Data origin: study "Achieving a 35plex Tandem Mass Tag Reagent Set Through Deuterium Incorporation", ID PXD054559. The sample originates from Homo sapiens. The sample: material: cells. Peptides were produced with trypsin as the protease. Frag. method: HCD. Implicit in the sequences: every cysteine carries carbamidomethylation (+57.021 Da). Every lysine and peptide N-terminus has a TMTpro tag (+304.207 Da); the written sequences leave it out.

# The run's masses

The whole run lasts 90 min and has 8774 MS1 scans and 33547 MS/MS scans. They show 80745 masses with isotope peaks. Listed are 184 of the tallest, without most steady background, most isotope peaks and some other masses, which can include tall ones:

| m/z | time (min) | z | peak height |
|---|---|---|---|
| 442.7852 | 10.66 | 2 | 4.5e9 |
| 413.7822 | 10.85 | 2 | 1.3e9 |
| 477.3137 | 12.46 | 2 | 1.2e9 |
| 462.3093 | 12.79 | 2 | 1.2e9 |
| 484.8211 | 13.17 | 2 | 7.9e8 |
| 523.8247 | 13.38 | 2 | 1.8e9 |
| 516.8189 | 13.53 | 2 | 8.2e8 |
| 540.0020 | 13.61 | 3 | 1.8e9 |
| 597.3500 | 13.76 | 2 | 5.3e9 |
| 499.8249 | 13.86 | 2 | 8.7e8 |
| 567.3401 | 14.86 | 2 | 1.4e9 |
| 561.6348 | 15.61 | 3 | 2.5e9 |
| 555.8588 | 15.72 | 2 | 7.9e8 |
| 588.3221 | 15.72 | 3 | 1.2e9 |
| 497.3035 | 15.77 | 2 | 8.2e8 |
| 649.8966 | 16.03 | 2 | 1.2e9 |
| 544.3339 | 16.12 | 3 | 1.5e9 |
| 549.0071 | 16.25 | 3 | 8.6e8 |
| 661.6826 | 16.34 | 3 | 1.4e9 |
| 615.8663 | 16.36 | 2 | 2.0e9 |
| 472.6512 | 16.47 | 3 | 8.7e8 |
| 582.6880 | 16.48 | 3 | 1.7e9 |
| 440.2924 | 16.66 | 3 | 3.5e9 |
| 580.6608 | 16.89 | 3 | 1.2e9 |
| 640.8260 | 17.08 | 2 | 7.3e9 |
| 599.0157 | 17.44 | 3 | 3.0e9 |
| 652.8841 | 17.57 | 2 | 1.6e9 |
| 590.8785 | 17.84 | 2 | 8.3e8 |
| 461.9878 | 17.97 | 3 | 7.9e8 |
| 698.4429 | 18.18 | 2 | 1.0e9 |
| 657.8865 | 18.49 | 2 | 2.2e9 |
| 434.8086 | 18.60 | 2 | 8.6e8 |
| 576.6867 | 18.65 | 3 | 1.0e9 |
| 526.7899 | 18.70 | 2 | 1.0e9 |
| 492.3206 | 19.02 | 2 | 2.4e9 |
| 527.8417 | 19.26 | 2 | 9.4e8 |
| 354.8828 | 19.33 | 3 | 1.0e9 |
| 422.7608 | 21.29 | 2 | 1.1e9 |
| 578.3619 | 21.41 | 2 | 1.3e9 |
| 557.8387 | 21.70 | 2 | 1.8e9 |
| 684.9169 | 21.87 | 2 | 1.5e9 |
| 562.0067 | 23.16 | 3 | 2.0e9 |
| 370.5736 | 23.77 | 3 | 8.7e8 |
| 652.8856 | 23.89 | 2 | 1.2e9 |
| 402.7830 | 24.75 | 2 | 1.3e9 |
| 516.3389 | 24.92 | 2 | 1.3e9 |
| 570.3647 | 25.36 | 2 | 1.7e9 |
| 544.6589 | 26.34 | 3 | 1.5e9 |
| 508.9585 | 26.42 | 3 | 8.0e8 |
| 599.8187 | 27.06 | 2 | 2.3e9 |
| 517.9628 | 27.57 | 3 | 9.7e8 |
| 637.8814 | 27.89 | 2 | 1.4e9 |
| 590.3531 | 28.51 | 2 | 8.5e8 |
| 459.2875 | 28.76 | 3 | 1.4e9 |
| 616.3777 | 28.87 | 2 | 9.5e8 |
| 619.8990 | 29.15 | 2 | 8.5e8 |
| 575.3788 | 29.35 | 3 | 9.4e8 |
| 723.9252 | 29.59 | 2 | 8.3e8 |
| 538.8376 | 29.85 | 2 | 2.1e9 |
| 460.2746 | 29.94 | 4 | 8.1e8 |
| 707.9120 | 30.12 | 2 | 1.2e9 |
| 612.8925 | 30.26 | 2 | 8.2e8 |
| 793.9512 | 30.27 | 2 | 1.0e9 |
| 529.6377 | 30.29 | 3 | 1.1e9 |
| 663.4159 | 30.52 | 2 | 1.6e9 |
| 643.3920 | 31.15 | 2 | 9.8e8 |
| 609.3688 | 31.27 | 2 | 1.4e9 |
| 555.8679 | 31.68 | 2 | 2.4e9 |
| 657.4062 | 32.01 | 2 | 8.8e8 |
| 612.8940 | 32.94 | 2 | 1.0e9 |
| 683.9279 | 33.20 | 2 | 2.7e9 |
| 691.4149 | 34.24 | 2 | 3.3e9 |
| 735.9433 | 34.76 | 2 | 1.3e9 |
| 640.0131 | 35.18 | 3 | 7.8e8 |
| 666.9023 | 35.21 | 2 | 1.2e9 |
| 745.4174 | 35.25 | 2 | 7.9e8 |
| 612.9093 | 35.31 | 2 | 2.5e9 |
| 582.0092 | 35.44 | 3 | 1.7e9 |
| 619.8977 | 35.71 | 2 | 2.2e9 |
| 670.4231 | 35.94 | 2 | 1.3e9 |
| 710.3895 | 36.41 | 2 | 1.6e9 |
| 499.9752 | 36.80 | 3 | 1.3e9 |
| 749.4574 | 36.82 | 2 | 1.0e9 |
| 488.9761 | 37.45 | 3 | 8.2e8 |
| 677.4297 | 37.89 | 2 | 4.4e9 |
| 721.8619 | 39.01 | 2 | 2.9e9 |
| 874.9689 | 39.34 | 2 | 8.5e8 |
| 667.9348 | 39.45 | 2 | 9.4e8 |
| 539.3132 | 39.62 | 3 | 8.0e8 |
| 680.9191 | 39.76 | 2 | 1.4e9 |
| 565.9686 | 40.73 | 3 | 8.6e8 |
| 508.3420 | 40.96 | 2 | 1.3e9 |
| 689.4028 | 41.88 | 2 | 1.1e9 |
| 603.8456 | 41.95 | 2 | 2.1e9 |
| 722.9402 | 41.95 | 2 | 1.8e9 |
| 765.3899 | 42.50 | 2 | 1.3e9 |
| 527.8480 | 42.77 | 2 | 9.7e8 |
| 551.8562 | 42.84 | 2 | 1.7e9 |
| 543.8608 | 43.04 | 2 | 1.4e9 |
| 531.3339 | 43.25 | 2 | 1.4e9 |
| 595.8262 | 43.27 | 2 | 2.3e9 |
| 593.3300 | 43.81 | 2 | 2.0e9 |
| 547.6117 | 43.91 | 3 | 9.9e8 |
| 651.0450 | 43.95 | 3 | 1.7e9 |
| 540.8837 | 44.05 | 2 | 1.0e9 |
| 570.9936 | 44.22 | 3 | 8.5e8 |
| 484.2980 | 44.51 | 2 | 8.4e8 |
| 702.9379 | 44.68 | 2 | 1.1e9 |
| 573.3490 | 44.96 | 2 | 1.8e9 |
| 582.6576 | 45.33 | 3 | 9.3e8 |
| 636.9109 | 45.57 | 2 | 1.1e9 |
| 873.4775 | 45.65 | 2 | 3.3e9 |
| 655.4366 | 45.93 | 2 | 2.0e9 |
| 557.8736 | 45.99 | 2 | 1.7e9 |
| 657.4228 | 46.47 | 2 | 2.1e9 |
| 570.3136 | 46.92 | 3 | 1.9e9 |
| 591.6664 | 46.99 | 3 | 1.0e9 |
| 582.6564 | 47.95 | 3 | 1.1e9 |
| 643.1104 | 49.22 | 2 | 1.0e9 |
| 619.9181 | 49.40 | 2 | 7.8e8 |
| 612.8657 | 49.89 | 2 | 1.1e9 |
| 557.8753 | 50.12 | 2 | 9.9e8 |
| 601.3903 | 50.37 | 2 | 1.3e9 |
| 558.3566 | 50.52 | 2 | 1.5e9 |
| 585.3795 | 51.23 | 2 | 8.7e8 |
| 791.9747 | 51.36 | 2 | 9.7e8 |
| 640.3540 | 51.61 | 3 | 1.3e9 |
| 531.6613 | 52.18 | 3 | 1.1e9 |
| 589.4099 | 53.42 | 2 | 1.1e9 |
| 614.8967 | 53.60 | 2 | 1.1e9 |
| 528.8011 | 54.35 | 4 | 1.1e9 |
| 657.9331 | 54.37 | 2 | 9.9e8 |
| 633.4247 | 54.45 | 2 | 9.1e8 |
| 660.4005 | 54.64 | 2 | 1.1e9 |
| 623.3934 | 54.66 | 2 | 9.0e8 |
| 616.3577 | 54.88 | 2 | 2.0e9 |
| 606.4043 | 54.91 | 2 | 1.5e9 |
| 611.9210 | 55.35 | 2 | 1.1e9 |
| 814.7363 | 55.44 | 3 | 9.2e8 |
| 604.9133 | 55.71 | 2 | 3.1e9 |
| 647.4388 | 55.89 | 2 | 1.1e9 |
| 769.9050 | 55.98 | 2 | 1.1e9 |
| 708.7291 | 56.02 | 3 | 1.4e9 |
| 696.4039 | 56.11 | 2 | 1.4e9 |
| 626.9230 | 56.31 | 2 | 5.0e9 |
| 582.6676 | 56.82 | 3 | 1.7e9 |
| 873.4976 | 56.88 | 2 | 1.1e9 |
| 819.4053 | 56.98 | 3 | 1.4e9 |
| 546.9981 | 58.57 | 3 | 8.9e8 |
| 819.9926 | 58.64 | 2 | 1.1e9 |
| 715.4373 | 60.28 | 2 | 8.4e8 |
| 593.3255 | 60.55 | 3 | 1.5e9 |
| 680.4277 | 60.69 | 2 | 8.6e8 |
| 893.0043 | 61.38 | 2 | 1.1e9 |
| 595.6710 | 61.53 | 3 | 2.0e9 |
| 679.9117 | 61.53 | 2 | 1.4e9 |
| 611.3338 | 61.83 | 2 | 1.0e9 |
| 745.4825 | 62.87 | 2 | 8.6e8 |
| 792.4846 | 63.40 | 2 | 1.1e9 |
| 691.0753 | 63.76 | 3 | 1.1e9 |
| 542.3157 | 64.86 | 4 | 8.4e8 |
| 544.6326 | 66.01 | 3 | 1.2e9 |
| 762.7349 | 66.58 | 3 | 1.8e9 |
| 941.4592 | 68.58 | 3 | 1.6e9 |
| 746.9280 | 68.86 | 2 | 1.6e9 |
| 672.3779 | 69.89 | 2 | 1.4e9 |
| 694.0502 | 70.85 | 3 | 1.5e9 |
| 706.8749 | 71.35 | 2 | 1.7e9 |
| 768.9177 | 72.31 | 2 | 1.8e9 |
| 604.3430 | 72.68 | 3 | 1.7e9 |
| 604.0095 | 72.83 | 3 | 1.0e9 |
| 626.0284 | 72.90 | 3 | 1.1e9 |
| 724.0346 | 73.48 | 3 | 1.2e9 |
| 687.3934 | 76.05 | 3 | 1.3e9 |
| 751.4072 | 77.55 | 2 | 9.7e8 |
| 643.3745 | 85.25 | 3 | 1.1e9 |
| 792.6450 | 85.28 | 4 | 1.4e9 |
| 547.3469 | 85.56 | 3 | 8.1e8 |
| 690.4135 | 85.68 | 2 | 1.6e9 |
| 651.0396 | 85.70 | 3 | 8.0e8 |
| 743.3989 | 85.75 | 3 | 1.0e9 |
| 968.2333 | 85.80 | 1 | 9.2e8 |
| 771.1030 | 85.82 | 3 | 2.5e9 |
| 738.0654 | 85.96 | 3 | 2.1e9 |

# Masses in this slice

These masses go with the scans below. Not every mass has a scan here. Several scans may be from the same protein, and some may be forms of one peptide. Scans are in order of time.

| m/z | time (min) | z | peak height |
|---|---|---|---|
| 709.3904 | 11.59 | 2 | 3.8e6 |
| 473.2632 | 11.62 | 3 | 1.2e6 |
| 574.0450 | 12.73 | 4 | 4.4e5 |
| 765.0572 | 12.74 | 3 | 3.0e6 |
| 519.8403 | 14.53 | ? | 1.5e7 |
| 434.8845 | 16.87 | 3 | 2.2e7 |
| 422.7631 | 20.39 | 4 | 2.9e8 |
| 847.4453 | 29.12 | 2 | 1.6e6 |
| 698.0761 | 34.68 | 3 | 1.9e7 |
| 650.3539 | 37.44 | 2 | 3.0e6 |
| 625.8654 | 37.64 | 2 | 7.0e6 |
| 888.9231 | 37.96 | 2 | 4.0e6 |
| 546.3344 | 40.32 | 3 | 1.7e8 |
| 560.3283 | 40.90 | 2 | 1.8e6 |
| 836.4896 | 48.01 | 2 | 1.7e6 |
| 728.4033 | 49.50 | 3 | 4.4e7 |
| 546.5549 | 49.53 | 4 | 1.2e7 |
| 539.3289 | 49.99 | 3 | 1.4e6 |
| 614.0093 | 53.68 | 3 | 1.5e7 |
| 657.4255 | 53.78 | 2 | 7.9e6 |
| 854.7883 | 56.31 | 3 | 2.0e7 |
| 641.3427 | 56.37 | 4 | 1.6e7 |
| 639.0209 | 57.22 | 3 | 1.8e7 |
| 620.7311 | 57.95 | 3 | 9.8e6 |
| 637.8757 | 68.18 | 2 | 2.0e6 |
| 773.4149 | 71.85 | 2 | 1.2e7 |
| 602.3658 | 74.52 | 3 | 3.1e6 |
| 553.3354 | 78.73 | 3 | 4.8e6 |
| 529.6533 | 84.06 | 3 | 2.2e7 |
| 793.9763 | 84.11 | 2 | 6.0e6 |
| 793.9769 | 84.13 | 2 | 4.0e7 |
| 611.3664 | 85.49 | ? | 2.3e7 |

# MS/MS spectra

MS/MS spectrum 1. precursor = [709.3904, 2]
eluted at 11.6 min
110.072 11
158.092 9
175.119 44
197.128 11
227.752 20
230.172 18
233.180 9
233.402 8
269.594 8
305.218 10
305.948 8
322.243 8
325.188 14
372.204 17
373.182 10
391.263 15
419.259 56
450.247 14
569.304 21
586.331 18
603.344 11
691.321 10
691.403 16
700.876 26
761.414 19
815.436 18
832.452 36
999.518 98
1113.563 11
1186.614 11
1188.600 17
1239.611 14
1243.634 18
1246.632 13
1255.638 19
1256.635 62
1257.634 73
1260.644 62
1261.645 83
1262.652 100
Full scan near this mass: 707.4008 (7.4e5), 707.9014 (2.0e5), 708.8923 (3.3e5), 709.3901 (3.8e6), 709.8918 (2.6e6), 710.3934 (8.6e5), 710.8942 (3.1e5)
Likeliest peptide: NPSSAAPVQSR
Chance of being right: 98%
Source protein: Protein transport protein Sec16A (SEC16A, O15027)
Interpreted peaks: y1-NH3 at 158.092; y1 at 175.119; internal PVQ at 325.188; y3-H2O at 372.204; y3-NH3 at 373.182; a1 at 391.263; b1 at 419.259; y5-NH3 at 569.304; y5 at 586.331; b3 at 603.344; precursor-NH3++ at 700.876; b5 at 761.414; y8 at 815.436; b6 at 832.452; y10 at 999.518

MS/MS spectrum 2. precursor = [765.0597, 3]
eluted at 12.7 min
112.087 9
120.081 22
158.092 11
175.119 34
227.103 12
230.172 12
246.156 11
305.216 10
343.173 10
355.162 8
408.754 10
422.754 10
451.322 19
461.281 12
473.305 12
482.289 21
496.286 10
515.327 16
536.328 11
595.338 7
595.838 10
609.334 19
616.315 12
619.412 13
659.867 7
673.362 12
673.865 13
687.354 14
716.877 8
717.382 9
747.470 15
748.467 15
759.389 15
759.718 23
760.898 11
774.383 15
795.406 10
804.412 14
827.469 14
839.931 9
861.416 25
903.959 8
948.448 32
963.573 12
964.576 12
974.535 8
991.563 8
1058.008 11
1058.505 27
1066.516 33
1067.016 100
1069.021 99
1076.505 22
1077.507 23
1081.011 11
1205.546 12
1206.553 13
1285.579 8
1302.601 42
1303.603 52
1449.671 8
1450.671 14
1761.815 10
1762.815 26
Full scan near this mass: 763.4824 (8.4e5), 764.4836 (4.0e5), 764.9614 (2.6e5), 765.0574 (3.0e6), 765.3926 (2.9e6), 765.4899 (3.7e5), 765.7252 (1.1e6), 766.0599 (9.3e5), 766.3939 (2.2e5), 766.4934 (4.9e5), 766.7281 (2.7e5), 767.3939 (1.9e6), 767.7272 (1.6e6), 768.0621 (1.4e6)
Likeliest peptide: ARPSQFPEQSSSAQQNAR
Chance of being right: 99%
Source protein: Isoform 2 of Kinesin-like protein KIF2A (KIF2A, O00139-2)
Interpreted peaks: imm. R-NH3 at 112.087; imm. F at 120.081; y1-NH3 at 158.092; y1 at 175.119; y2 at 246.156; intact tag at 305.216; y3-NH3 at 343.173; internal PEQ at 355.162; b5++ at 422.754; b6++ at 496.286; b2-NH3 at 515.327; b8++ at 609.334; y5 at 616.315; b9++ at 673.362; b9++ isotope at 673.865; y6 at 687.354; b10++ at 716.877; b10++ isotope at 717.382; precursor-NH3+++ at 759.389; precursor-NH3+++ isotope at 759.718; y7 at 774.383; b5-NH3 at 827.469; y8 at 861.416; y9 at 948.448; a6 at 963.573; a6 isotope at 964.576; b6-NH3 at 974.535; b6 at 991.563; y10-H2O at 1058.505; y10 at 1076.505; y10 isotope at 1077.507; y11 at 1205.546; y11 isotope at 1206.553; y12-NH3 at 1285.579; y12 at 1302.601; y12 isotope at 1303.603; y13 at 1449.671; y13 isotope at 1450.671; y16 at 1761.815

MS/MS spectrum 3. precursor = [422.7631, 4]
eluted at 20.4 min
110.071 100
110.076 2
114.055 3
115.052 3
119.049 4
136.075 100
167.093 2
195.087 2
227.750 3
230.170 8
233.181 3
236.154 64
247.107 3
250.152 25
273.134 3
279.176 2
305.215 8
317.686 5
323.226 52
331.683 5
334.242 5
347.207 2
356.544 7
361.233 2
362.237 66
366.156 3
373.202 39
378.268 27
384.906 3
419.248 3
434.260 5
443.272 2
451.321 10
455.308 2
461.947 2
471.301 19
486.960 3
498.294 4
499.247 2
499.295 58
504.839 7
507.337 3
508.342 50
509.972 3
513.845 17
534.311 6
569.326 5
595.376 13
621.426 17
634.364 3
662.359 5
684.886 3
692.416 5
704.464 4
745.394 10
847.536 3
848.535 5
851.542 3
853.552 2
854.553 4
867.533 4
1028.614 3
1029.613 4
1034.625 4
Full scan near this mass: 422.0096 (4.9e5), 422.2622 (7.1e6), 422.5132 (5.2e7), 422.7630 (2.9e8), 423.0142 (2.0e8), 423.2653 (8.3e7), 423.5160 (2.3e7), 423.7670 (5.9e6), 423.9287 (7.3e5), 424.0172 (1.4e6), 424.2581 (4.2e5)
Likeliest peptide: unassigned

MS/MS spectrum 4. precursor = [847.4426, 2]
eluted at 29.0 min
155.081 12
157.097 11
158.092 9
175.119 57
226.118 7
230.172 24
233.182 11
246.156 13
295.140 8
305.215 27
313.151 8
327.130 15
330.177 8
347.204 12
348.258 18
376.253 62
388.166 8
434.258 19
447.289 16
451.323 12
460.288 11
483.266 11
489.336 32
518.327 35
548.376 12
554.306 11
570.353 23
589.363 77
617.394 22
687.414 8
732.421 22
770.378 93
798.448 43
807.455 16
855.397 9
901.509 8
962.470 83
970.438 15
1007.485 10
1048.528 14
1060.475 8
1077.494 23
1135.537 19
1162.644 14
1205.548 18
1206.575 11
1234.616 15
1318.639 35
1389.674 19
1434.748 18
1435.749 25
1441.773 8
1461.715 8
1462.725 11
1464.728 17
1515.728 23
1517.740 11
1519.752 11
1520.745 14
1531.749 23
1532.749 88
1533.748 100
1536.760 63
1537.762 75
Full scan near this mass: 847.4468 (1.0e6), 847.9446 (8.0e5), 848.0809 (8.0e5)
Likeliest peptide: AIQDDCQVITAR
Chance of being right: 90%
Source protein: Vacuolar protein sorting-associated protein 51 homolog (VPS51, Q9UID3)
Interpreted peaks: y1-NH3 at 158.092; y1 at 175.119; y2 at 246.156; intact tag at 305.215; y3-NH3 at 330.177; y3 at 347.204; a1 at 348.258; b1 at 376.253; internal CQV at 388.166; y4 at 460.288; b2 at 489.336; b3 at 617.394; y6 at 687.414; b4 at 732.421; y8 at 962.470; b6 at 1007.485; y9-NH3 at 1060.475; y9 at 1077.494; b7 at 1135.537; y10 at 1205.548; b8 at 1234.616; y11 at 1318.639

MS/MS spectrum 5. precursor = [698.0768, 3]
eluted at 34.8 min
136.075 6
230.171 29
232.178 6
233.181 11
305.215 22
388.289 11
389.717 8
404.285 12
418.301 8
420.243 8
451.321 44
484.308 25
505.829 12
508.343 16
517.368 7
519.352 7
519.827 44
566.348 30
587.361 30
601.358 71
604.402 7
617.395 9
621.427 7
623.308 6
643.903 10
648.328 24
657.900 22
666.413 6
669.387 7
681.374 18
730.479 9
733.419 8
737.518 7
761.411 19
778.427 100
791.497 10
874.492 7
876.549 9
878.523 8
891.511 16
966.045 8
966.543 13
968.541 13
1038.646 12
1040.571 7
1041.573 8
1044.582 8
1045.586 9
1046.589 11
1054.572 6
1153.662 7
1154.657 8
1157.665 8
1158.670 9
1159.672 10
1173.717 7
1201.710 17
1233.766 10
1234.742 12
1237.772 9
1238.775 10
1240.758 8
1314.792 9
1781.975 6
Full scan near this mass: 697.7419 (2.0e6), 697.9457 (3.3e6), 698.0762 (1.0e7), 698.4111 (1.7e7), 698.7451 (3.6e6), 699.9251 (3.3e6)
Likeliest peptide: KTEAYLPDDK
Chance of being right: 99%
Source protein: Protein transport protein Sec16A (SEC16A, O15027)
Interpreted peaks: imm. Y at 136.075; intact tag at 305.215; y4++ at 389.717; y1 at 451.321; b3++ at 484.308; b4++ at 519.827; y2 at 566.348; b5++ at 601.358; b6++ at 657.900; y3 at 681.374; b1 at 737.518; y4 at 778.427; y5-NH3 at 874.492; y5 at 891.511; b4 at 1038.646; y6 at 1054.572; a5 at 1173.717; b5 at 1201.710; b6 at 1314.792

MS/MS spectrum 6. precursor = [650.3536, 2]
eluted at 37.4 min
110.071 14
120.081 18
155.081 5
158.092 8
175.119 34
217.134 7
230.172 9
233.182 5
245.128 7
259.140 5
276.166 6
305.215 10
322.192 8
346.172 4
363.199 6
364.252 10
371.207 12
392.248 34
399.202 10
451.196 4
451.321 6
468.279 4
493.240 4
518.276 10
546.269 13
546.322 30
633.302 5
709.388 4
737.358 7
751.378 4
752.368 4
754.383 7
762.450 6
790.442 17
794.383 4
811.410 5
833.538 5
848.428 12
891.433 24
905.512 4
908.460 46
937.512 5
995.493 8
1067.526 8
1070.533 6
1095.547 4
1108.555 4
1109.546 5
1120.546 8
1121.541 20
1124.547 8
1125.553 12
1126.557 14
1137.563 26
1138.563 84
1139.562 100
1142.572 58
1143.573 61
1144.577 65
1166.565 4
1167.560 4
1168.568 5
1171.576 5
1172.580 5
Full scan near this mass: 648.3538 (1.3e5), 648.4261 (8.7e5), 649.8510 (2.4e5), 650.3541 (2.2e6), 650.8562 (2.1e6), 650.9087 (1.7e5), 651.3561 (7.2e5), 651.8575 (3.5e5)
Likeliest peptide: SPGPFFSTR
Chance of being right: 99%
Source protein: Regulator of telomere elongation helicase 1 (RTEL1, Q9NZ71)
Interpreted peaks: imm. F at 120.081; y1-NH3 at 158.092; y1 at 175.119; y2-NH3 at 259.140; y2 at 276.166; intact tag at 305.215; y3-NH3 at 346.172; y3 at 363.199; a1 at 364.252; b1 at 392.248; internal PGPF at 399.202; y4-NH3 at 493.240; internal PGPFF at 546.269; b3 at 546.322; internal PGPFFS at 633.302; y6-NH3 at 737.358; y6 at 754.383; a5 at 762.450; b5 at 790.442; y7-NH3 at 794.383; y7 at 811.410; y8-NH3 at 891.433; y8 at 908.460; b6 at 937.512

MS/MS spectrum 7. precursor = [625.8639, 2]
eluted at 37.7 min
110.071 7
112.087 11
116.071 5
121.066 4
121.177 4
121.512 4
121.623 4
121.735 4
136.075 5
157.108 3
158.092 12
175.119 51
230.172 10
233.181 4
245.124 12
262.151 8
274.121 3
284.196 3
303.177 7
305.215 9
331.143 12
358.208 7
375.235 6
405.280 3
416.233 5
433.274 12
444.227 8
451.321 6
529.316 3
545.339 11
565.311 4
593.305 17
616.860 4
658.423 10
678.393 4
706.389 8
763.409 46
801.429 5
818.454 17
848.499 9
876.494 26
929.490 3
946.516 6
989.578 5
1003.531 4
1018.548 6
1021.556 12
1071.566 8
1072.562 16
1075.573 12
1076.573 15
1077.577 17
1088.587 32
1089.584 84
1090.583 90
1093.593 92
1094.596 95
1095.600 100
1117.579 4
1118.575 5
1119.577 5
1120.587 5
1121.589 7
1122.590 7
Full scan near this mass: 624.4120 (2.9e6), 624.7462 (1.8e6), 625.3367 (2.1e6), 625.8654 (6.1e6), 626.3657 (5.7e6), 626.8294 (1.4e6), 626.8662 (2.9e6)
Likeliest peptide: QCLGLLSR
Chance of being right: 99%
Source protein: Nuclear pore complex protein Nup205 (NUP205, Q92621)
Interpreted peaks: imm. R-NH3 at 112.087; y1-H2O at 157.108; y1-NH3 at 158.092; y1 at 175.119; y2-NH3 at 245.124; y2 at 262.151; internal LGL at 284.196; intact tag at 305.215; internal CLG at 331.143; y3-NH3 at 358.208; y3 at 375.235; a1 at 405.280; b1 at 433.274; internal CLGL at 444.227; y5 at 545.339; a2 at 565.311; b2 at 593.305; precursor-H2O++ at 616.860; y6 at 658.423; a3 at 678.393; b3 at 706.389; b4 at 763.409; y7-NH3 at 801.429; y7 at 818.454; a5 at 848.499; b5 at 876.494; b6 at 989.578

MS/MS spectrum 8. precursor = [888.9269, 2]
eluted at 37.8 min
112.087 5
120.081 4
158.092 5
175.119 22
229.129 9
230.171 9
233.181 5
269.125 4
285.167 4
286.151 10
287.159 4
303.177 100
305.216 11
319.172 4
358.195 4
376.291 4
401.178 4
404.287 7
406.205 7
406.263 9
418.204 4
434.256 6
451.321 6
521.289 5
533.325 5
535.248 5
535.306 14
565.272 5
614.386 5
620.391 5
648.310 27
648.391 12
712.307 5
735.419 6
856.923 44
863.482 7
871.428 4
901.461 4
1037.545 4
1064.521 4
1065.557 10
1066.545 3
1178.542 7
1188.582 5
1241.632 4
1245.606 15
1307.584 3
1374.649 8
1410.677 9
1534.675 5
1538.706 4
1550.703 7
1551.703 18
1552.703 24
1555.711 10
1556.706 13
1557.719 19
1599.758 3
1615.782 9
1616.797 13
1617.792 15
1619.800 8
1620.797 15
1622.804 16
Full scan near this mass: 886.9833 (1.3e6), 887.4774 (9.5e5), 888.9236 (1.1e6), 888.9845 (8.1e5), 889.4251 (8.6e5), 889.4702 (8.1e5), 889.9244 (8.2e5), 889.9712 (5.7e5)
Likeliest peptide: TELSQSDM[Oxidation]FDQR
Chance of being right: 99%
Source protein: Eukaryotic peptide chain release factor subunit 1 (ETF1, P62495)
Interpreted peaks: imm. R-NH3 at 112.087; imm. F at 120.081; y1-NH3 at 158.092; y1 at 175.119; y2-H2O at 285.167; y2-NH3 at 286.151; y2 at 303.177; intact tag at 305.216; y3-NH3 at 401.178; b1 at 406.263; y3 at 418.204; b2 at 535.306; y4 at 565.272; a3 at 620.391; y5-CH4SO at 648.310; b3 at 648.391; y5 at 712.307; b4 at 735.419; precursor-CH4SO++ at 856.923; b5 at 863.482; y10-CH4SO at 1178.542; y11-CH4SO at 1307.584; b10-CH4SO at 1410.677

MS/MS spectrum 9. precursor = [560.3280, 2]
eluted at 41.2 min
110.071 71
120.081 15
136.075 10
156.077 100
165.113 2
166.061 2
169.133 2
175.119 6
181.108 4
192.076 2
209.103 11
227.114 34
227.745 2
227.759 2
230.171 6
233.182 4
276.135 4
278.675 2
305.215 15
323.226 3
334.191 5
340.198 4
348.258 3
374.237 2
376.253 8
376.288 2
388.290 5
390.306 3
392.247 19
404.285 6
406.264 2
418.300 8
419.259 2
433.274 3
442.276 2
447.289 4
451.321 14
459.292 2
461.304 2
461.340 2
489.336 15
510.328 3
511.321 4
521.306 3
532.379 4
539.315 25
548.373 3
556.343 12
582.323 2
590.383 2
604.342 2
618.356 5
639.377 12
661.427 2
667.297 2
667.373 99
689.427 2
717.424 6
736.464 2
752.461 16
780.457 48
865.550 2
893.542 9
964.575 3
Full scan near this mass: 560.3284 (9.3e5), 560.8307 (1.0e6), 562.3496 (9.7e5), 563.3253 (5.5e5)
Likeliest peptide: SFQIIAH
Chance of being right: 98%
Source protein: Inhibitor of nuclear factor kappa-B kinase-interacting protein (IKBIP, Q70UQ0)
Interpreted peaks: imm. H at 110.071; imm. F at 120.081; y1 at 156.077; y2-H2O at 209.103; y2 at 227.114; internal FQ at 276.135; intact tag at 305.215; y3 at 340.198; b1 at 392.247; a2 at 511.321; b2-H2O at 521.306; b2 at 539.315; a3 at 639.377; b3 at 667.373; a4 at 752.461; b4 at 780.457; a5 at 865.550; b5 at 893.542; b6 at 964.575

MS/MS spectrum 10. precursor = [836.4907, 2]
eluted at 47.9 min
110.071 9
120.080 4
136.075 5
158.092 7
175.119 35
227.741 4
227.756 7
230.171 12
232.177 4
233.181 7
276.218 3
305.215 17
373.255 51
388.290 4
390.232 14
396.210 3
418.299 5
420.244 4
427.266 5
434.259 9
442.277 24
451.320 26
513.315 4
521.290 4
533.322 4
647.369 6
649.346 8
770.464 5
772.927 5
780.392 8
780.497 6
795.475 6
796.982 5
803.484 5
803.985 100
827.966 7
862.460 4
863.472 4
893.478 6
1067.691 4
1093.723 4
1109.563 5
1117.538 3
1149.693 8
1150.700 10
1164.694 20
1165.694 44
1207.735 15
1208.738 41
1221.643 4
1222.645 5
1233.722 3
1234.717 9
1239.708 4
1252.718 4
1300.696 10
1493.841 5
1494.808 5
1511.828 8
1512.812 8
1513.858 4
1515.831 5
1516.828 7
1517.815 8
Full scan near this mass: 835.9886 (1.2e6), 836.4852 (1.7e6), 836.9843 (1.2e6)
Likeliest peptide: ESQMLTNLK
Chance of being right: 90%
Source protein: Centromere protein U (CENPU, Q71F23)
Interpreted peaks: intact tag at 305.215; b1 at 434.259; y1 at 451.320; b2 at 521.290; b3 at 649.346; b4 at 780.392; precursor-NH3++ at 827.966; b5 at 893.478; b8 at 1221.643; b8 isotope at 1222.645

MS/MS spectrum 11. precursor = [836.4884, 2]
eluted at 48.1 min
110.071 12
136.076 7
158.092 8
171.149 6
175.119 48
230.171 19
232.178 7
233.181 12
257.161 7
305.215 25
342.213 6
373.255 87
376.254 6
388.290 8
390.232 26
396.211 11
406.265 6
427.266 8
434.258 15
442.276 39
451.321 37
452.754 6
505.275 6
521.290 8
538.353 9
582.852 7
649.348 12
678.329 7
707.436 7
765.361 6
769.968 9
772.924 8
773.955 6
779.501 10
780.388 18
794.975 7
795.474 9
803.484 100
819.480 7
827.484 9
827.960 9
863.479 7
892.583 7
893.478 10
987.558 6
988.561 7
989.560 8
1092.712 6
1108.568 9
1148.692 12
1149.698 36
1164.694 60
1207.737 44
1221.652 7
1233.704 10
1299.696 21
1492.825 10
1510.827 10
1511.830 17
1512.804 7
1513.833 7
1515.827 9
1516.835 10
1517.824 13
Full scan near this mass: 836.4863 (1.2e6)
Same precursor as scan 10 and at about the same time. The peaks in common include that scan's b1, b2, b3, b4, b5, b8 and y1.
Likeliest peptide: ESQMLTNLK
Chance of being right: 90%
Source protein: Centromere protein U (CENPU, Q71F23)
Interpreted peaks: intact tag at 305.215; a1 at 406.265; b1 at 434.258; y1 at 451.321; b2 at 521.290; b3 at 649.348; y4 at 779.501; b4 at 780.388; precursor-H2O++ at 827.484; y5 at 892.583; b5 at 893.478; b7 at 1108.568; b8 at 1221.652

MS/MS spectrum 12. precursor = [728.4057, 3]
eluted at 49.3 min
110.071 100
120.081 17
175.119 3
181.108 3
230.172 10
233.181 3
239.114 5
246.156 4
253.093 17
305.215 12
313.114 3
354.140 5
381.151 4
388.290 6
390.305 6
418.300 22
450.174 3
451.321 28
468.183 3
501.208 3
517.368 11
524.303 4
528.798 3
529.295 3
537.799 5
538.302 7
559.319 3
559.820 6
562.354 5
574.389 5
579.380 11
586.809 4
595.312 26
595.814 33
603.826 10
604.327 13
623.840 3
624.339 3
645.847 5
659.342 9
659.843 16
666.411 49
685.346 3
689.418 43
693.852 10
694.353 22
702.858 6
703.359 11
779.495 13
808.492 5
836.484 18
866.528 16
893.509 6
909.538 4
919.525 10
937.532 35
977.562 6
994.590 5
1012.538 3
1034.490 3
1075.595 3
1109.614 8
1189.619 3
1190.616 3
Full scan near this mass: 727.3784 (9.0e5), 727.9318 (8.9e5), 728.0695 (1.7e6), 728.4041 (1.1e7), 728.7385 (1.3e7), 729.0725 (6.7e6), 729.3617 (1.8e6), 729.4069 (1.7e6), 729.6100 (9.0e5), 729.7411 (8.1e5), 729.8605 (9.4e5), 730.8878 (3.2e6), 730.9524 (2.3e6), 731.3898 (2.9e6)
Likeliest peptide: LVGDFTHDQSISQK
Chance of being right: 99%
Source protein: Nuclear pore complex protein Nup205 (NUP205, Q92621)
Interpreted peaks: imm. H at 110.071; imm. F at 120.081; internal TH at 239.114; internal HD at 253.093; intact tag at 305.215; internal THD at 354.140; internal HDQ at 381.151; a1 at 390.305; b1 at 418.300; y1 at 451.321; internal HDQS at 468.183; internal DFTH at 501.208; b2 at 517.368; b7-H2O++ at 528.798; b7-H2O++ isotope at 529.295; b7++ at 537.799; b7++ isotope at 538.302; y2-NH3 at 562.354; b3 at 574.389; y2 at 579.380; b8++ at 595.312; b8++ isotope at 595.814; y8++ at 623.840; y8++ isotope at 624.339; b9++ at 659.342; y3 at 666.411; b4 at 689.418; b10-H2O++ at 693.852; b10++ at 702.858; y4 at 779.495; a5 at 808.492; b5 at 836.484; y5 at 866.528; a6 at 909.538; b6-H2O at 919.525; b6 at 937.532; y6-NH3 at 977.562; y6 at 994.590; y7 at 1109.614; b8 at 1189.619; b8 isotope at 1190.616

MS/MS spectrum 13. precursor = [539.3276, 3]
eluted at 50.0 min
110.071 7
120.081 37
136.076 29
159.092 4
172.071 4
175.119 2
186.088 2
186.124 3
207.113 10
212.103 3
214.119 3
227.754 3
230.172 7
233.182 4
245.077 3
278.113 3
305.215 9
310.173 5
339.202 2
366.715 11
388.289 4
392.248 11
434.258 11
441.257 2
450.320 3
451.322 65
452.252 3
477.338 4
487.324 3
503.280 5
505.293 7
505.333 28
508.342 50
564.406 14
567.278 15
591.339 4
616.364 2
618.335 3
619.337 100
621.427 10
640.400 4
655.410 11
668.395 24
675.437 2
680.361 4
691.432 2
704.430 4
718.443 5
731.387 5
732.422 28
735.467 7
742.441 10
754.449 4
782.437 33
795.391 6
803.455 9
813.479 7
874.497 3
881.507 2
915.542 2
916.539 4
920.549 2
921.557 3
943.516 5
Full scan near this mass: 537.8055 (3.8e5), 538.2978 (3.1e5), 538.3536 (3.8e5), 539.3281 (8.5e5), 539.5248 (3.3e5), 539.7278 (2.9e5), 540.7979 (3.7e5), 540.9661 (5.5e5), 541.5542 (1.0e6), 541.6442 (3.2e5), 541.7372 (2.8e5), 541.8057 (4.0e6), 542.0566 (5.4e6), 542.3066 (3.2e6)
Likeliest peptide: SLYNVNGLK
Chance of being right: 99%
Source protein: Aspartyl/asparaginyl beta-hydroxylase (ASPH, Q12797)
Interpreted peaks: imm. Y at 136.076; intact tag at 305.215; b1 at 392.248; y1 at 451.322; a2 at 477.338; b2-H2O at 487.324; b2 at 505.333; y2 at 564.406; y3 at 621.427; a3 at 640.400; b3 at 668.395; y4-NH3 at 718.443; y4 at 735.467; a4 at 754.449; b4 at 782.437; b5 at 881.507

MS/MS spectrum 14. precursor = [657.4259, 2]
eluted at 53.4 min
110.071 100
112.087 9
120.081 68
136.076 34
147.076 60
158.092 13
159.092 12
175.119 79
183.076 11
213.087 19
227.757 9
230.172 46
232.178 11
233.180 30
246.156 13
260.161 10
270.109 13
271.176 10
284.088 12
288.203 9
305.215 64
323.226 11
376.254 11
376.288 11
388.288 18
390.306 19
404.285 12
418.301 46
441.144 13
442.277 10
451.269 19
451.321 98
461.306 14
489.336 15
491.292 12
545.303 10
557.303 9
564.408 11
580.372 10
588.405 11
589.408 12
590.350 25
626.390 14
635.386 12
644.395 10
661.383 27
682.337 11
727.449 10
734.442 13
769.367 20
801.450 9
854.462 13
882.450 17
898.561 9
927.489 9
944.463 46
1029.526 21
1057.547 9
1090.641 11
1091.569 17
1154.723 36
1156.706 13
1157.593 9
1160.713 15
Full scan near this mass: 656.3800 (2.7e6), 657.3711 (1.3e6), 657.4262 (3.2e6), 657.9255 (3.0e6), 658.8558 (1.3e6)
Likeliest peptide: not identified

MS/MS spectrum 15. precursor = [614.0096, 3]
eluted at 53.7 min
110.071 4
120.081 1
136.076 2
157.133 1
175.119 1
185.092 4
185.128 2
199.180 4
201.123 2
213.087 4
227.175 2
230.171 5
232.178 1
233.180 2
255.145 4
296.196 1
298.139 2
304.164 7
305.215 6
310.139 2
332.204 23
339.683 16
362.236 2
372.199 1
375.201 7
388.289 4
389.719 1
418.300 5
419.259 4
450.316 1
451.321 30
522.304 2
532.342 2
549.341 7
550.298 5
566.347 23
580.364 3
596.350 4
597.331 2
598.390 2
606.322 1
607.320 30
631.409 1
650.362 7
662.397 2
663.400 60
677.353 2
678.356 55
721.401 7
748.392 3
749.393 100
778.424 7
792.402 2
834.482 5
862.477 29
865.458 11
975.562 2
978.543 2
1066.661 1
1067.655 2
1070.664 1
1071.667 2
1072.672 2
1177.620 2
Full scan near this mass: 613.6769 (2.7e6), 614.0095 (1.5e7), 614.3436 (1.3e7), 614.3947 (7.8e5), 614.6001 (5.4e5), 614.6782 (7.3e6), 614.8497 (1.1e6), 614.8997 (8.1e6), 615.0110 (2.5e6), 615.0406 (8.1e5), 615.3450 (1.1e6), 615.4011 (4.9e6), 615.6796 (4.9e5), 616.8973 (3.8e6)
Likeliest peptide: GGMGAALLSDPDK
Chance of being right: 99%
Source protein: tRNA-dihydrouridine(20) synthase [NAD(P)+]-like (DUS2, Q9NX74)
Interpreted peaks: internal AL-CO at 157.133; internal DP-CO at 185.092; internal AL at 185.128; internal LL-CO at 199.180; internal LS at 201.123; internal DP at 213.087; internal LL at 227.175; intact tag at 305.215; y3++ at 332.204; b1 at 362.236; y4++ at 389.719; b2 at 419.259; y1 at 451.321; a3 at 522.304; b3 at 550.298; y2 at 566.347; b4 at 607.320; a5 at 650.362; y3 at 663.400; b5 at 678.356; a6 at 721.401; b6 at 749.393; y4 at 778.424; a7 at 834.482; b7 at 862.477; y5 at 865.458; b8 at 975.562; y6 at 978.543; b10 at 1177.620

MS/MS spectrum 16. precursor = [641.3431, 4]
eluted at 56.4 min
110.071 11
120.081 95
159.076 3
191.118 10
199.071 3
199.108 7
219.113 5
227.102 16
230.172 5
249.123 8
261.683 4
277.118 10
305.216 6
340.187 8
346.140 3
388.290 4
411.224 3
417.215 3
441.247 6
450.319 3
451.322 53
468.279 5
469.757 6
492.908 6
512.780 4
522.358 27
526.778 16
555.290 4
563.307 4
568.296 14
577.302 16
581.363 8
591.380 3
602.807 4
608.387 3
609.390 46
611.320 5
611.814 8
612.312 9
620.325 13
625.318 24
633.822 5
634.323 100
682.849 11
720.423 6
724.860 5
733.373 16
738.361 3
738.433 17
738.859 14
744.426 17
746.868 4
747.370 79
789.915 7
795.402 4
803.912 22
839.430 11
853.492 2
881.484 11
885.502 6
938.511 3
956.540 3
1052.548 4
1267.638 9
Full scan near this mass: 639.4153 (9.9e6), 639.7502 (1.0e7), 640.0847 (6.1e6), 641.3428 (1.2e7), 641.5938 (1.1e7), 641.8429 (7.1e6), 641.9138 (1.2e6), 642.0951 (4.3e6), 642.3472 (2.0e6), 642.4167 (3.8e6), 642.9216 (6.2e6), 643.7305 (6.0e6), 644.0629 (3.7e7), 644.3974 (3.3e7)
Likeliest peptide: YLYHGNTNPELAFESAK
Chance of being right: 99%
Source protein: Nuclear pore complex protein Nup205 (NUP205, Q92621)
Interpreted peaks: imm. H at 110.071; imm. F at 120.081; internal SA at 159.076; internal AF-CO at 191.118; internal PE-CO at 199.108; internal AF at 219.113; internal PE at 227.102; internal FE-CO at 249.123; y2++ at 261.683; internal FE at 277.118; intact tag at 305.216; internal PEL at 340.187; internal PELA at 411.224; b4++ at 441.247; y1 at 451.322; b1 at 468.279; b5++ at 469.757; y2 at 522.358; b6++ at 526.778; b7-H2O++ at 568.296; b7++ at 577.302; b2 at 581.363; y3-H2O at 591.380; y3 at 609.390; b8-H2O++ at 625.318; b8++ at 634.323; b9++ at 682.849; y4-H2O at 720.423; b10-H2O++ at 738.361; y4 at 738.433; b10-NH3++ at 738.859; b3 at 744.426; b10++ at 747.370; b11-NH3++ at 795.402; b11++ at 803.912; b12++ at 839.430; a4 at 853.492; b4 at 881.484; y5 at 885.502; b5 at 938.511; y6 at 956.540; b6 at 1052.548; b8 at 1267.638

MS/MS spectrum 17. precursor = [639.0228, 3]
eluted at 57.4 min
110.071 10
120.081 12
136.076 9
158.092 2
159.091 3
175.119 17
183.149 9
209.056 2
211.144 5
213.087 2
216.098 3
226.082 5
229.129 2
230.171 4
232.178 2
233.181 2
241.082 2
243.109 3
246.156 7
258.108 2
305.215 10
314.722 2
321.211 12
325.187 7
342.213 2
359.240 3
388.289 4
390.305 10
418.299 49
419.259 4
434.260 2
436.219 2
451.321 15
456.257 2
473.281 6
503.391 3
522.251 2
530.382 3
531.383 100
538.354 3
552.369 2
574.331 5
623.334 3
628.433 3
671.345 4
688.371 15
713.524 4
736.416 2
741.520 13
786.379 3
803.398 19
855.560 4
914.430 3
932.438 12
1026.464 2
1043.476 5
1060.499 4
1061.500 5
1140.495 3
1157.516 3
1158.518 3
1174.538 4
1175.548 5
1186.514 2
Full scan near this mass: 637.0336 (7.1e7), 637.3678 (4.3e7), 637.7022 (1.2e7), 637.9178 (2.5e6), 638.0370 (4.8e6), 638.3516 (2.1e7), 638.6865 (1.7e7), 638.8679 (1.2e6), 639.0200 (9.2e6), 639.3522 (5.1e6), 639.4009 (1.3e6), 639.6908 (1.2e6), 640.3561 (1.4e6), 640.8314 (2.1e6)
Likeliest peptide: LLPLNQEDNTNLAR
Chance of being right: 99%
Source protein: Protein arginine N-methyltransferase 5 (PRMT5, O14744)
Interpreted peaks: y1-NH3 at 158.092; y1 at 175.119; internal LP-CO at 183.149; internal LP at 211.144; internal NT at 216.098; y2-NH3 at 229.129; internal NQ at 243.109; y2 at 246.156; internal QE at 258.108; intact tag at 305.215; internal PLN at 325.187; y3-NH3 at 342.213; y3 at 359.240; a1 at 390.305; b1 at 418.299; y4-NH3 at 456.257; y4 at 473.281; a2 at 503.391; b2 at 531.383; y5 at 574.331; b3 at 628.433; y6-NH3 at 671.345; y6 at 688.371; a4 at 713.524; b4 at 741.520; y7-NH3 at 786.379; y7 at 803.398; b5 at 855.560; y8-H2O at 914.430; y8 at 932.438; y9-NH3 at 1043.476; y9 at 1060.499; y9 isotope at 1061.500; y10-NH3 at 1157.516; y10-NH3 isotope at 1158.518; y10 at 1174.538; y10 isotope at 1175.548

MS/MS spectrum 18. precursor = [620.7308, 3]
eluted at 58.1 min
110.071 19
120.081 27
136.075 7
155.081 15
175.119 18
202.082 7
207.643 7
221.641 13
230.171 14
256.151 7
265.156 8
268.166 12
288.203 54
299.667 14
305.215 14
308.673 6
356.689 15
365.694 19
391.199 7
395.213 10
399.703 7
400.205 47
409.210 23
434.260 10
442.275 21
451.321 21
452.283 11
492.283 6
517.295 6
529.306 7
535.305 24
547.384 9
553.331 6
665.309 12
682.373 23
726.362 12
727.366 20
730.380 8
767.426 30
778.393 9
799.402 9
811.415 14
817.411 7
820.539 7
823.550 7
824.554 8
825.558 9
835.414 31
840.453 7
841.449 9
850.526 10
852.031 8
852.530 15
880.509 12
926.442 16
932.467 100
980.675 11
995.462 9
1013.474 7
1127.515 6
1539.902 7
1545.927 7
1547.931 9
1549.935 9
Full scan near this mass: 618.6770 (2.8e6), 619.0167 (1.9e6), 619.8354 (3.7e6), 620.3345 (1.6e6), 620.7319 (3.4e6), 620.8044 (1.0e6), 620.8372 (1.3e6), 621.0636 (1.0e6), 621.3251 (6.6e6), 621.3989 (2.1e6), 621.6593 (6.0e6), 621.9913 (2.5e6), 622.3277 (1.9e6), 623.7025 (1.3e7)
Likeliest peptide: FTVDLPKK
Chance of being right: 90%
Source protein: Eukaryotic peptide chain release factor subunit 1 (ETF1, P62495)
Interpreted peaks: imm. F at 120.081; intact tag at 305.215; y1 at 451.321; b1 at 452.283; y4++ at 547.384; b2 at 553.331; b4 at 767.426; b5 at 880.509; y3 at 980.675
Probably co-isolated: HSSNSLPGLMMDLR, 3+, precursor 621.33. Ions: y1 at 175.119; y2 at 288.203; b2 at 529.306; y5 at 665.309; b4 at 730.380; y6 at 778.393; b5 at 817.411; y7 at 835.414; y8 at 932.467

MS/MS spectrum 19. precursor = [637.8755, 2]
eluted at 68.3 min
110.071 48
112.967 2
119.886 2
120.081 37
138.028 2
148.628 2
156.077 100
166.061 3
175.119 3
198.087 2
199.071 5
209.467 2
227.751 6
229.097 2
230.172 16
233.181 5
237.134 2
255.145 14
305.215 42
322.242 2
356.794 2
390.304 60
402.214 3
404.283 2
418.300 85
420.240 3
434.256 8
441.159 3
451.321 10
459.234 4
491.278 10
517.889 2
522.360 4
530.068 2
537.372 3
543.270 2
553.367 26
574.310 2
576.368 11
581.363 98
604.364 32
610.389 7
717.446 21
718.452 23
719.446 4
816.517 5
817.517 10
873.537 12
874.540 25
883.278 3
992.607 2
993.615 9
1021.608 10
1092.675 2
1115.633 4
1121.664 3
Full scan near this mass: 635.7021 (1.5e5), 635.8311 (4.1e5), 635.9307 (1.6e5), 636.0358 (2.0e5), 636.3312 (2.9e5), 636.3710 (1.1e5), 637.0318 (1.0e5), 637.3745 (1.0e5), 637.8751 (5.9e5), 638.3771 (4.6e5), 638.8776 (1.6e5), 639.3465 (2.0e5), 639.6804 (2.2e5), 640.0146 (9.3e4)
Likeliest peptide: EGLIVGFVH
Chance of being right: 99%
Source protein: Vacuolar protein sorting-associated protein 51 homolog (VPS51, Q9UID3)
Interpreted peaks: imm. H at 110.071; imm. F at 120.081; y1 at 156.077; y2-H2O at 237.134; y2 at 255.145; intact tag at 305.215; y3 at 402.214; b1 at 434.256; y4 at 459.234; b2 at 491.278; a3 at 576.368; b3 at 604.364; b4 at 717.446; b5 at 816.517; b6 at 873.537

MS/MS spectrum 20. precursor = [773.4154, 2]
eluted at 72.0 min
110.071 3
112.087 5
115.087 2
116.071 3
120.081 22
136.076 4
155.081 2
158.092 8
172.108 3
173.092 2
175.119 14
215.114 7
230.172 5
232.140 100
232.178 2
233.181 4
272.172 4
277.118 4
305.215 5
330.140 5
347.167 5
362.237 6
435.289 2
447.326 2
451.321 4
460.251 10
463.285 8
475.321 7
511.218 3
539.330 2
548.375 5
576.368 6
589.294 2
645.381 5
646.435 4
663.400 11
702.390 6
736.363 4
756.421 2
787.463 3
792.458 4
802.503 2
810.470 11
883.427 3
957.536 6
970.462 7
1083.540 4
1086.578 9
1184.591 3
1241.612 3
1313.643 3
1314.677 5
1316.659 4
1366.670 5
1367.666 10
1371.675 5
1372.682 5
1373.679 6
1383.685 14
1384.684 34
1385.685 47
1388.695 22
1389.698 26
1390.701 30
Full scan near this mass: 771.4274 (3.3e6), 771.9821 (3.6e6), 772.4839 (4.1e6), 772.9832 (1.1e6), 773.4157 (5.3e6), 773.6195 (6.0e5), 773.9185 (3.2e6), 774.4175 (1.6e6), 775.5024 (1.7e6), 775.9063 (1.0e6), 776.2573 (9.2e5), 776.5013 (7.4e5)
Likeliest peptide: GTISFFEIDGR
Chance of being right: 99%
Source protein: Histone acetyltransferase KAT5 (KAT5, Q92993)
Interpreted peaks: imm. R-NH3 at 112.087; imm. F at 120.081; y1-NH3 at 158.092; y1 at 175.119; y2-NH3 at 215.114; y2 at 232.140; internal FE at 277.118; intact tag at 305.215; y3-NH3 at 330.140; y3 at 347.167; b1 at 362.237; a2 at 435.289; y4 at 460.251; b2 at 463.285; internal SFFE at 511.218; a3 at 548.375; b3 at 576.368; y5 at 589.294; b4 at 663.400; y6 at 736.363; b5-H2O at 792.458; b5 at 810.470; y7 at 883.427; b6 at 957.536; y8 at 970.462; y9 at 1083.540; b7 at 1086.578; y10 at 1184.591

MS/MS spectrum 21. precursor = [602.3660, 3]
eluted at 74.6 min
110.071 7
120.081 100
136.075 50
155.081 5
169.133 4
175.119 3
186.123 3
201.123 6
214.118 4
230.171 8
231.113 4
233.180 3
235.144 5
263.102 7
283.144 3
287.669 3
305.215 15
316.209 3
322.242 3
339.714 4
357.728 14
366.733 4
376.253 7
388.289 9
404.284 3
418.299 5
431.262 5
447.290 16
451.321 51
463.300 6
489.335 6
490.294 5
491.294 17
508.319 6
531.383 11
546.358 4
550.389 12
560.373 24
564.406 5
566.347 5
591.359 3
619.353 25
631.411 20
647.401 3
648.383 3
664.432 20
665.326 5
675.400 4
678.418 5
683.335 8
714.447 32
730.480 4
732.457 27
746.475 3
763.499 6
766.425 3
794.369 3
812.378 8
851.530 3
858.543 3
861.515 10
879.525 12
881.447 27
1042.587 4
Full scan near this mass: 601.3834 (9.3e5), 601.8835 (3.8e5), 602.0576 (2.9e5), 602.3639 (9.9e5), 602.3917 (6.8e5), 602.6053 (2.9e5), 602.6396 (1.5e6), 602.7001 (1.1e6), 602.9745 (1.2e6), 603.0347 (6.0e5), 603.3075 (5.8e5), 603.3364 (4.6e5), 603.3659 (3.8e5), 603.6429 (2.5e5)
Likeliest peptide: AAIATFYVNVK
Chance of being right: 99%
Source protein: Centromere protein U (CENPU, Q71F23)
Interpreted peaks: imm. F at 120.081; imm. Y at 136.075; internal VN-CO at 186.123; internal VN at 214.118; intact tag at 305.215; b1 at 376.253; b2 at 447.290; y1 at 451.321; y2 at 550.389; b3 at 560.373; b4 at 631.411; y3-NH3 at 647.401; y3 at 664.432; b5-H2O at 714.447; b5 at 732.457; y4-NH3 at 746.475; y4 at 763.499; a6 at 851.530; b6-H2O at 861.515; b6 at 879.525; b7 at 1042.587

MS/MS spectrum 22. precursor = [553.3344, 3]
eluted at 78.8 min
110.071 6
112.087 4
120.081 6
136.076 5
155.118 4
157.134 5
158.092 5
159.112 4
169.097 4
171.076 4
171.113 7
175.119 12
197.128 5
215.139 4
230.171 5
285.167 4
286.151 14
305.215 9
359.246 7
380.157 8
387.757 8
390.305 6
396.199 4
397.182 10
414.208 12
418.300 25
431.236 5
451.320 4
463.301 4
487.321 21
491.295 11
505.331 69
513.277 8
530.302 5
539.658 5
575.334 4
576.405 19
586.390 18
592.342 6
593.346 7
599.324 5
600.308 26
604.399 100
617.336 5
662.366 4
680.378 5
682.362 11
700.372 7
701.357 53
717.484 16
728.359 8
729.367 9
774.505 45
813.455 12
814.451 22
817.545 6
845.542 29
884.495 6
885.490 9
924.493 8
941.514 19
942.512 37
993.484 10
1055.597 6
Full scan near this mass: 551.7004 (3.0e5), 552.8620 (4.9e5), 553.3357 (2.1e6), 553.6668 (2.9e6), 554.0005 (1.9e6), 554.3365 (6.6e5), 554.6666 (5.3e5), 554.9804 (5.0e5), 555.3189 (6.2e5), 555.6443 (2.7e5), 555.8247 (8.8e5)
Likeliest peptide: LSVLGAIT[Dehydrated]SVQQR
Chance of being right: 85%
Could also be: something unlisted (15%)
Source protein: Eukaryotic peptide chain release factor subunit 1 (ETF1, P62495)
Interpreted peaks: imm. R-NH3 at 112.087; y1-NH3 at 158.092; internal T[Dehydrated]S at 171.076; internal LG at 171.113; y1 at 175.119; internal IT[Dehydrated] at 197.128; y2-H2O at 285.167; y2-NH3 at 286.151; intact tag at 305.215; a1 at 390.305; y3-NH3 at 414.208; b1 at 418.300; y3 at 431.236; b2-H2O at 487.321; b2 at 505.331; y4-NH3 at 513.277; y4 at 530.302; a3 at 576.405; b3-H2O at 586.390; y5-H2O at 599.324; y5-NH3 at 600.308; b3 at 604.399; y5 at 617.336; y6-H2O at 682.362; y6 at 700.372; b4 at 717.484; b5 at 774.505; y7 at 813.455; a6 at 817.545; b6 at 845.542; y8 at 884.495; y9-NH3 at 924.493; y9 at 941.514

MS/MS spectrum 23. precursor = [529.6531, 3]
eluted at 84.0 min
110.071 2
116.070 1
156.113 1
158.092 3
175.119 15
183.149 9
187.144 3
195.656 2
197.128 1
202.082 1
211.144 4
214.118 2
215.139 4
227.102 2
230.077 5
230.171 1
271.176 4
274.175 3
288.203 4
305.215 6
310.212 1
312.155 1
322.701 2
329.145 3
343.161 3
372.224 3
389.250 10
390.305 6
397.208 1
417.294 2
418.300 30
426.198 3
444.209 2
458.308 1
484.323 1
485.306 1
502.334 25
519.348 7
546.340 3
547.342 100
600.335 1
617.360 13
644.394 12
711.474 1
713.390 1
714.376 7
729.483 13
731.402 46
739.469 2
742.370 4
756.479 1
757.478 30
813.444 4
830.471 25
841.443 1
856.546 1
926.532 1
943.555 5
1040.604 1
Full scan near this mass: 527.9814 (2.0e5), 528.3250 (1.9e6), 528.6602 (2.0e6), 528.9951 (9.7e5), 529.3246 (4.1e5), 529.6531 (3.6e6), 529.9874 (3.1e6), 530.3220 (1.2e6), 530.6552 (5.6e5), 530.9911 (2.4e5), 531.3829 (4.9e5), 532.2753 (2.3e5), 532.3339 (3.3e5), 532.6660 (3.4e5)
Likeliest peptide: LEPLVNDLTLR
Chance of being right: 99%
Source protein: Inhibitor of nuclear factor kappa-B kinase-interacting protein (IKBIP, Q70UQ0)
Interpreted peaks: y1-NH3 at 158.092; y1 at 175.119; internal PL-CO at 183.149; internal LT-CO at 187.144; internal LT-H2O at 197.128; internal ND-CO at 202.082; internal PL at 211.144; internal VN at 214.118; internal LT at 215.139; internal EP at 227.102; internal ND at 230.077; y2-NH3 at 271.176; y2 at 288.203; intact tag at 305.215; internal PLV at 310.212; internal VND at 329.145; internal NDL at 343.161; y3-NH3 at 372.224; y3 at 389.250; a1 at 390.305; b1 at 418.300; internal NDLT at 444.209; y4-H2O at 484.323; y4-NH3 at 485.306; y4 at 502.334; a2 at 519.348; b2 at 547.342; y5-NH3 at 600.335; y5 at 617.360; b3 at 644.394; y6-H2O at 713.390; y6-NH3 at 714.376; a4 at 729.483; y6 at 731.402; b4-H2O at 739.469; b4 at 757.478; y7-NH3 at 813.444; y7 at 830.471; b5 at 856.546; y8-NH3 at 926.532; y8 at 943.555; y9 at 1040.604

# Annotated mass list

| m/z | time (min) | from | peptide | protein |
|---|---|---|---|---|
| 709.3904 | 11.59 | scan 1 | NPSSAAPVQSR | SEC16A |
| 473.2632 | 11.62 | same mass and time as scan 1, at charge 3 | NPSSAAPVQSR | SEC16A |
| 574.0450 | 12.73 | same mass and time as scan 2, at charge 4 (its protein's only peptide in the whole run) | ARPSQFPEQSSSAQQNAR | KIF2A (rests on one peptide) |
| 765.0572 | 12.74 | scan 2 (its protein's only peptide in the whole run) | ARPSQFPEQSSSAQQNAR | KIF2A (rests on one peptide) |
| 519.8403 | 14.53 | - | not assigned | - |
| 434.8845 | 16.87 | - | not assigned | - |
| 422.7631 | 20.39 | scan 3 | not assigned | - |
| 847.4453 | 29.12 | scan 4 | AIQDDCQVITAR | VPS51 |
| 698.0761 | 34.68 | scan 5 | KTEAYLPDDK | SEC16A |
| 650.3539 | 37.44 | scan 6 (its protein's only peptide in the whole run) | SPGPFFSTR | RTEL1 (rests on one peptide) |
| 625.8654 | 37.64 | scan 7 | QCLGLLSR | NUP205 |
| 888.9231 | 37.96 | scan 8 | TELSQSDM[Oxidation]FDQR | ETF1 |
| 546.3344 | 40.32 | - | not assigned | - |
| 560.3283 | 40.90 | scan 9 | SFQIIAH | IKBIP |
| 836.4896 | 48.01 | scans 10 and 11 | ESQMLTNLK | CENPU |
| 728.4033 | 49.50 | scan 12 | LVGDFTHDQSISQK | NUP205 |
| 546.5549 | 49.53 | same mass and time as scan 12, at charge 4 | LVGDFTHDQSISQK | NUP205 |
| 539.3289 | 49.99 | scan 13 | SLYNVNGLK | ASPH |
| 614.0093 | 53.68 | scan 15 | GGMGAALLSDPDK | DUS2 |
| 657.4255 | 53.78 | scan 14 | not assigned | - |
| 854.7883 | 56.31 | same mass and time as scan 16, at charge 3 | YLYHGNTNPELAFESAK | NUP205 |
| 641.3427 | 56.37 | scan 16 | YLYHGNTNPELAFESAK | NUP205 |
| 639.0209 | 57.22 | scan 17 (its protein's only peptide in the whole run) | LLPLNQEDNTNLAR | PRMT5 (rests on one peptide) |
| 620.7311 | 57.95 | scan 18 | FTVDLPKK | ETF1 |
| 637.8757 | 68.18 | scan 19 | EGLIVGFVH | VPS51 |
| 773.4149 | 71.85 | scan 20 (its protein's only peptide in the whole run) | GTISFFEIDGR | KAT5 (rests on one peptide) |
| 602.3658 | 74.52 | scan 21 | AAIATFYVNVK | CENPU |
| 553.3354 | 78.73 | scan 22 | LSVLGAIT[Dehydrated]SVQQR | ETF1 |
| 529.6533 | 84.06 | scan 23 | LEPLVNDLTLR | IKBIP |
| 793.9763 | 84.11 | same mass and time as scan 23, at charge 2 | LEPLVNDLTLR | IKBIP |
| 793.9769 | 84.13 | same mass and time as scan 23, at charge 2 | LEPLVNDLTLR | IKBIP |
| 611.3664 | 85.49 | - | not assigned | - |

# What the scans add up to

- Scans 1 and 5: 2 peptides of Protein transport protein Sec16A (SEC16A, O15027). These scans cover residues 772-782 and 2118-2127 of its 2357 residues.
- Scans 4 and 19: 2 peptides of Vacuolar protein sorting-associated protein 51 homolog (VPS51, Q9UID3). These scans cover residues 221-232 and 491-499 of its 782 residues.
- Scans 7, 12 and 16: 3 peptides of Nuclear pore complex protein Nup205 (NUP205, Q92621). These scans cover residues 902-918, 933-946 and 1714-1721 of its 2012 residues.
- Scans 8, 18 and 22: 3 peptides of Eukaryotic peptide chain release factor subunit 1 (ETF1, P62495). These scans cover residues 69-81, 172-179 and 234-245 of its 437 residues.
- Scans 9 and 23: 2 peptides of Inhibitor of nuclear factor kappa-B kinase-interacting protein (IKBIP, Q70UQ0). These scans cover residues 112-118 and 294-304 of its 350 residues.
- Scans 10, 11 and 21: 2 peptides of Centromere protein U (CENPU, Q71F23). These scans cover residues 276-286 and 295-303 of its 418 residues.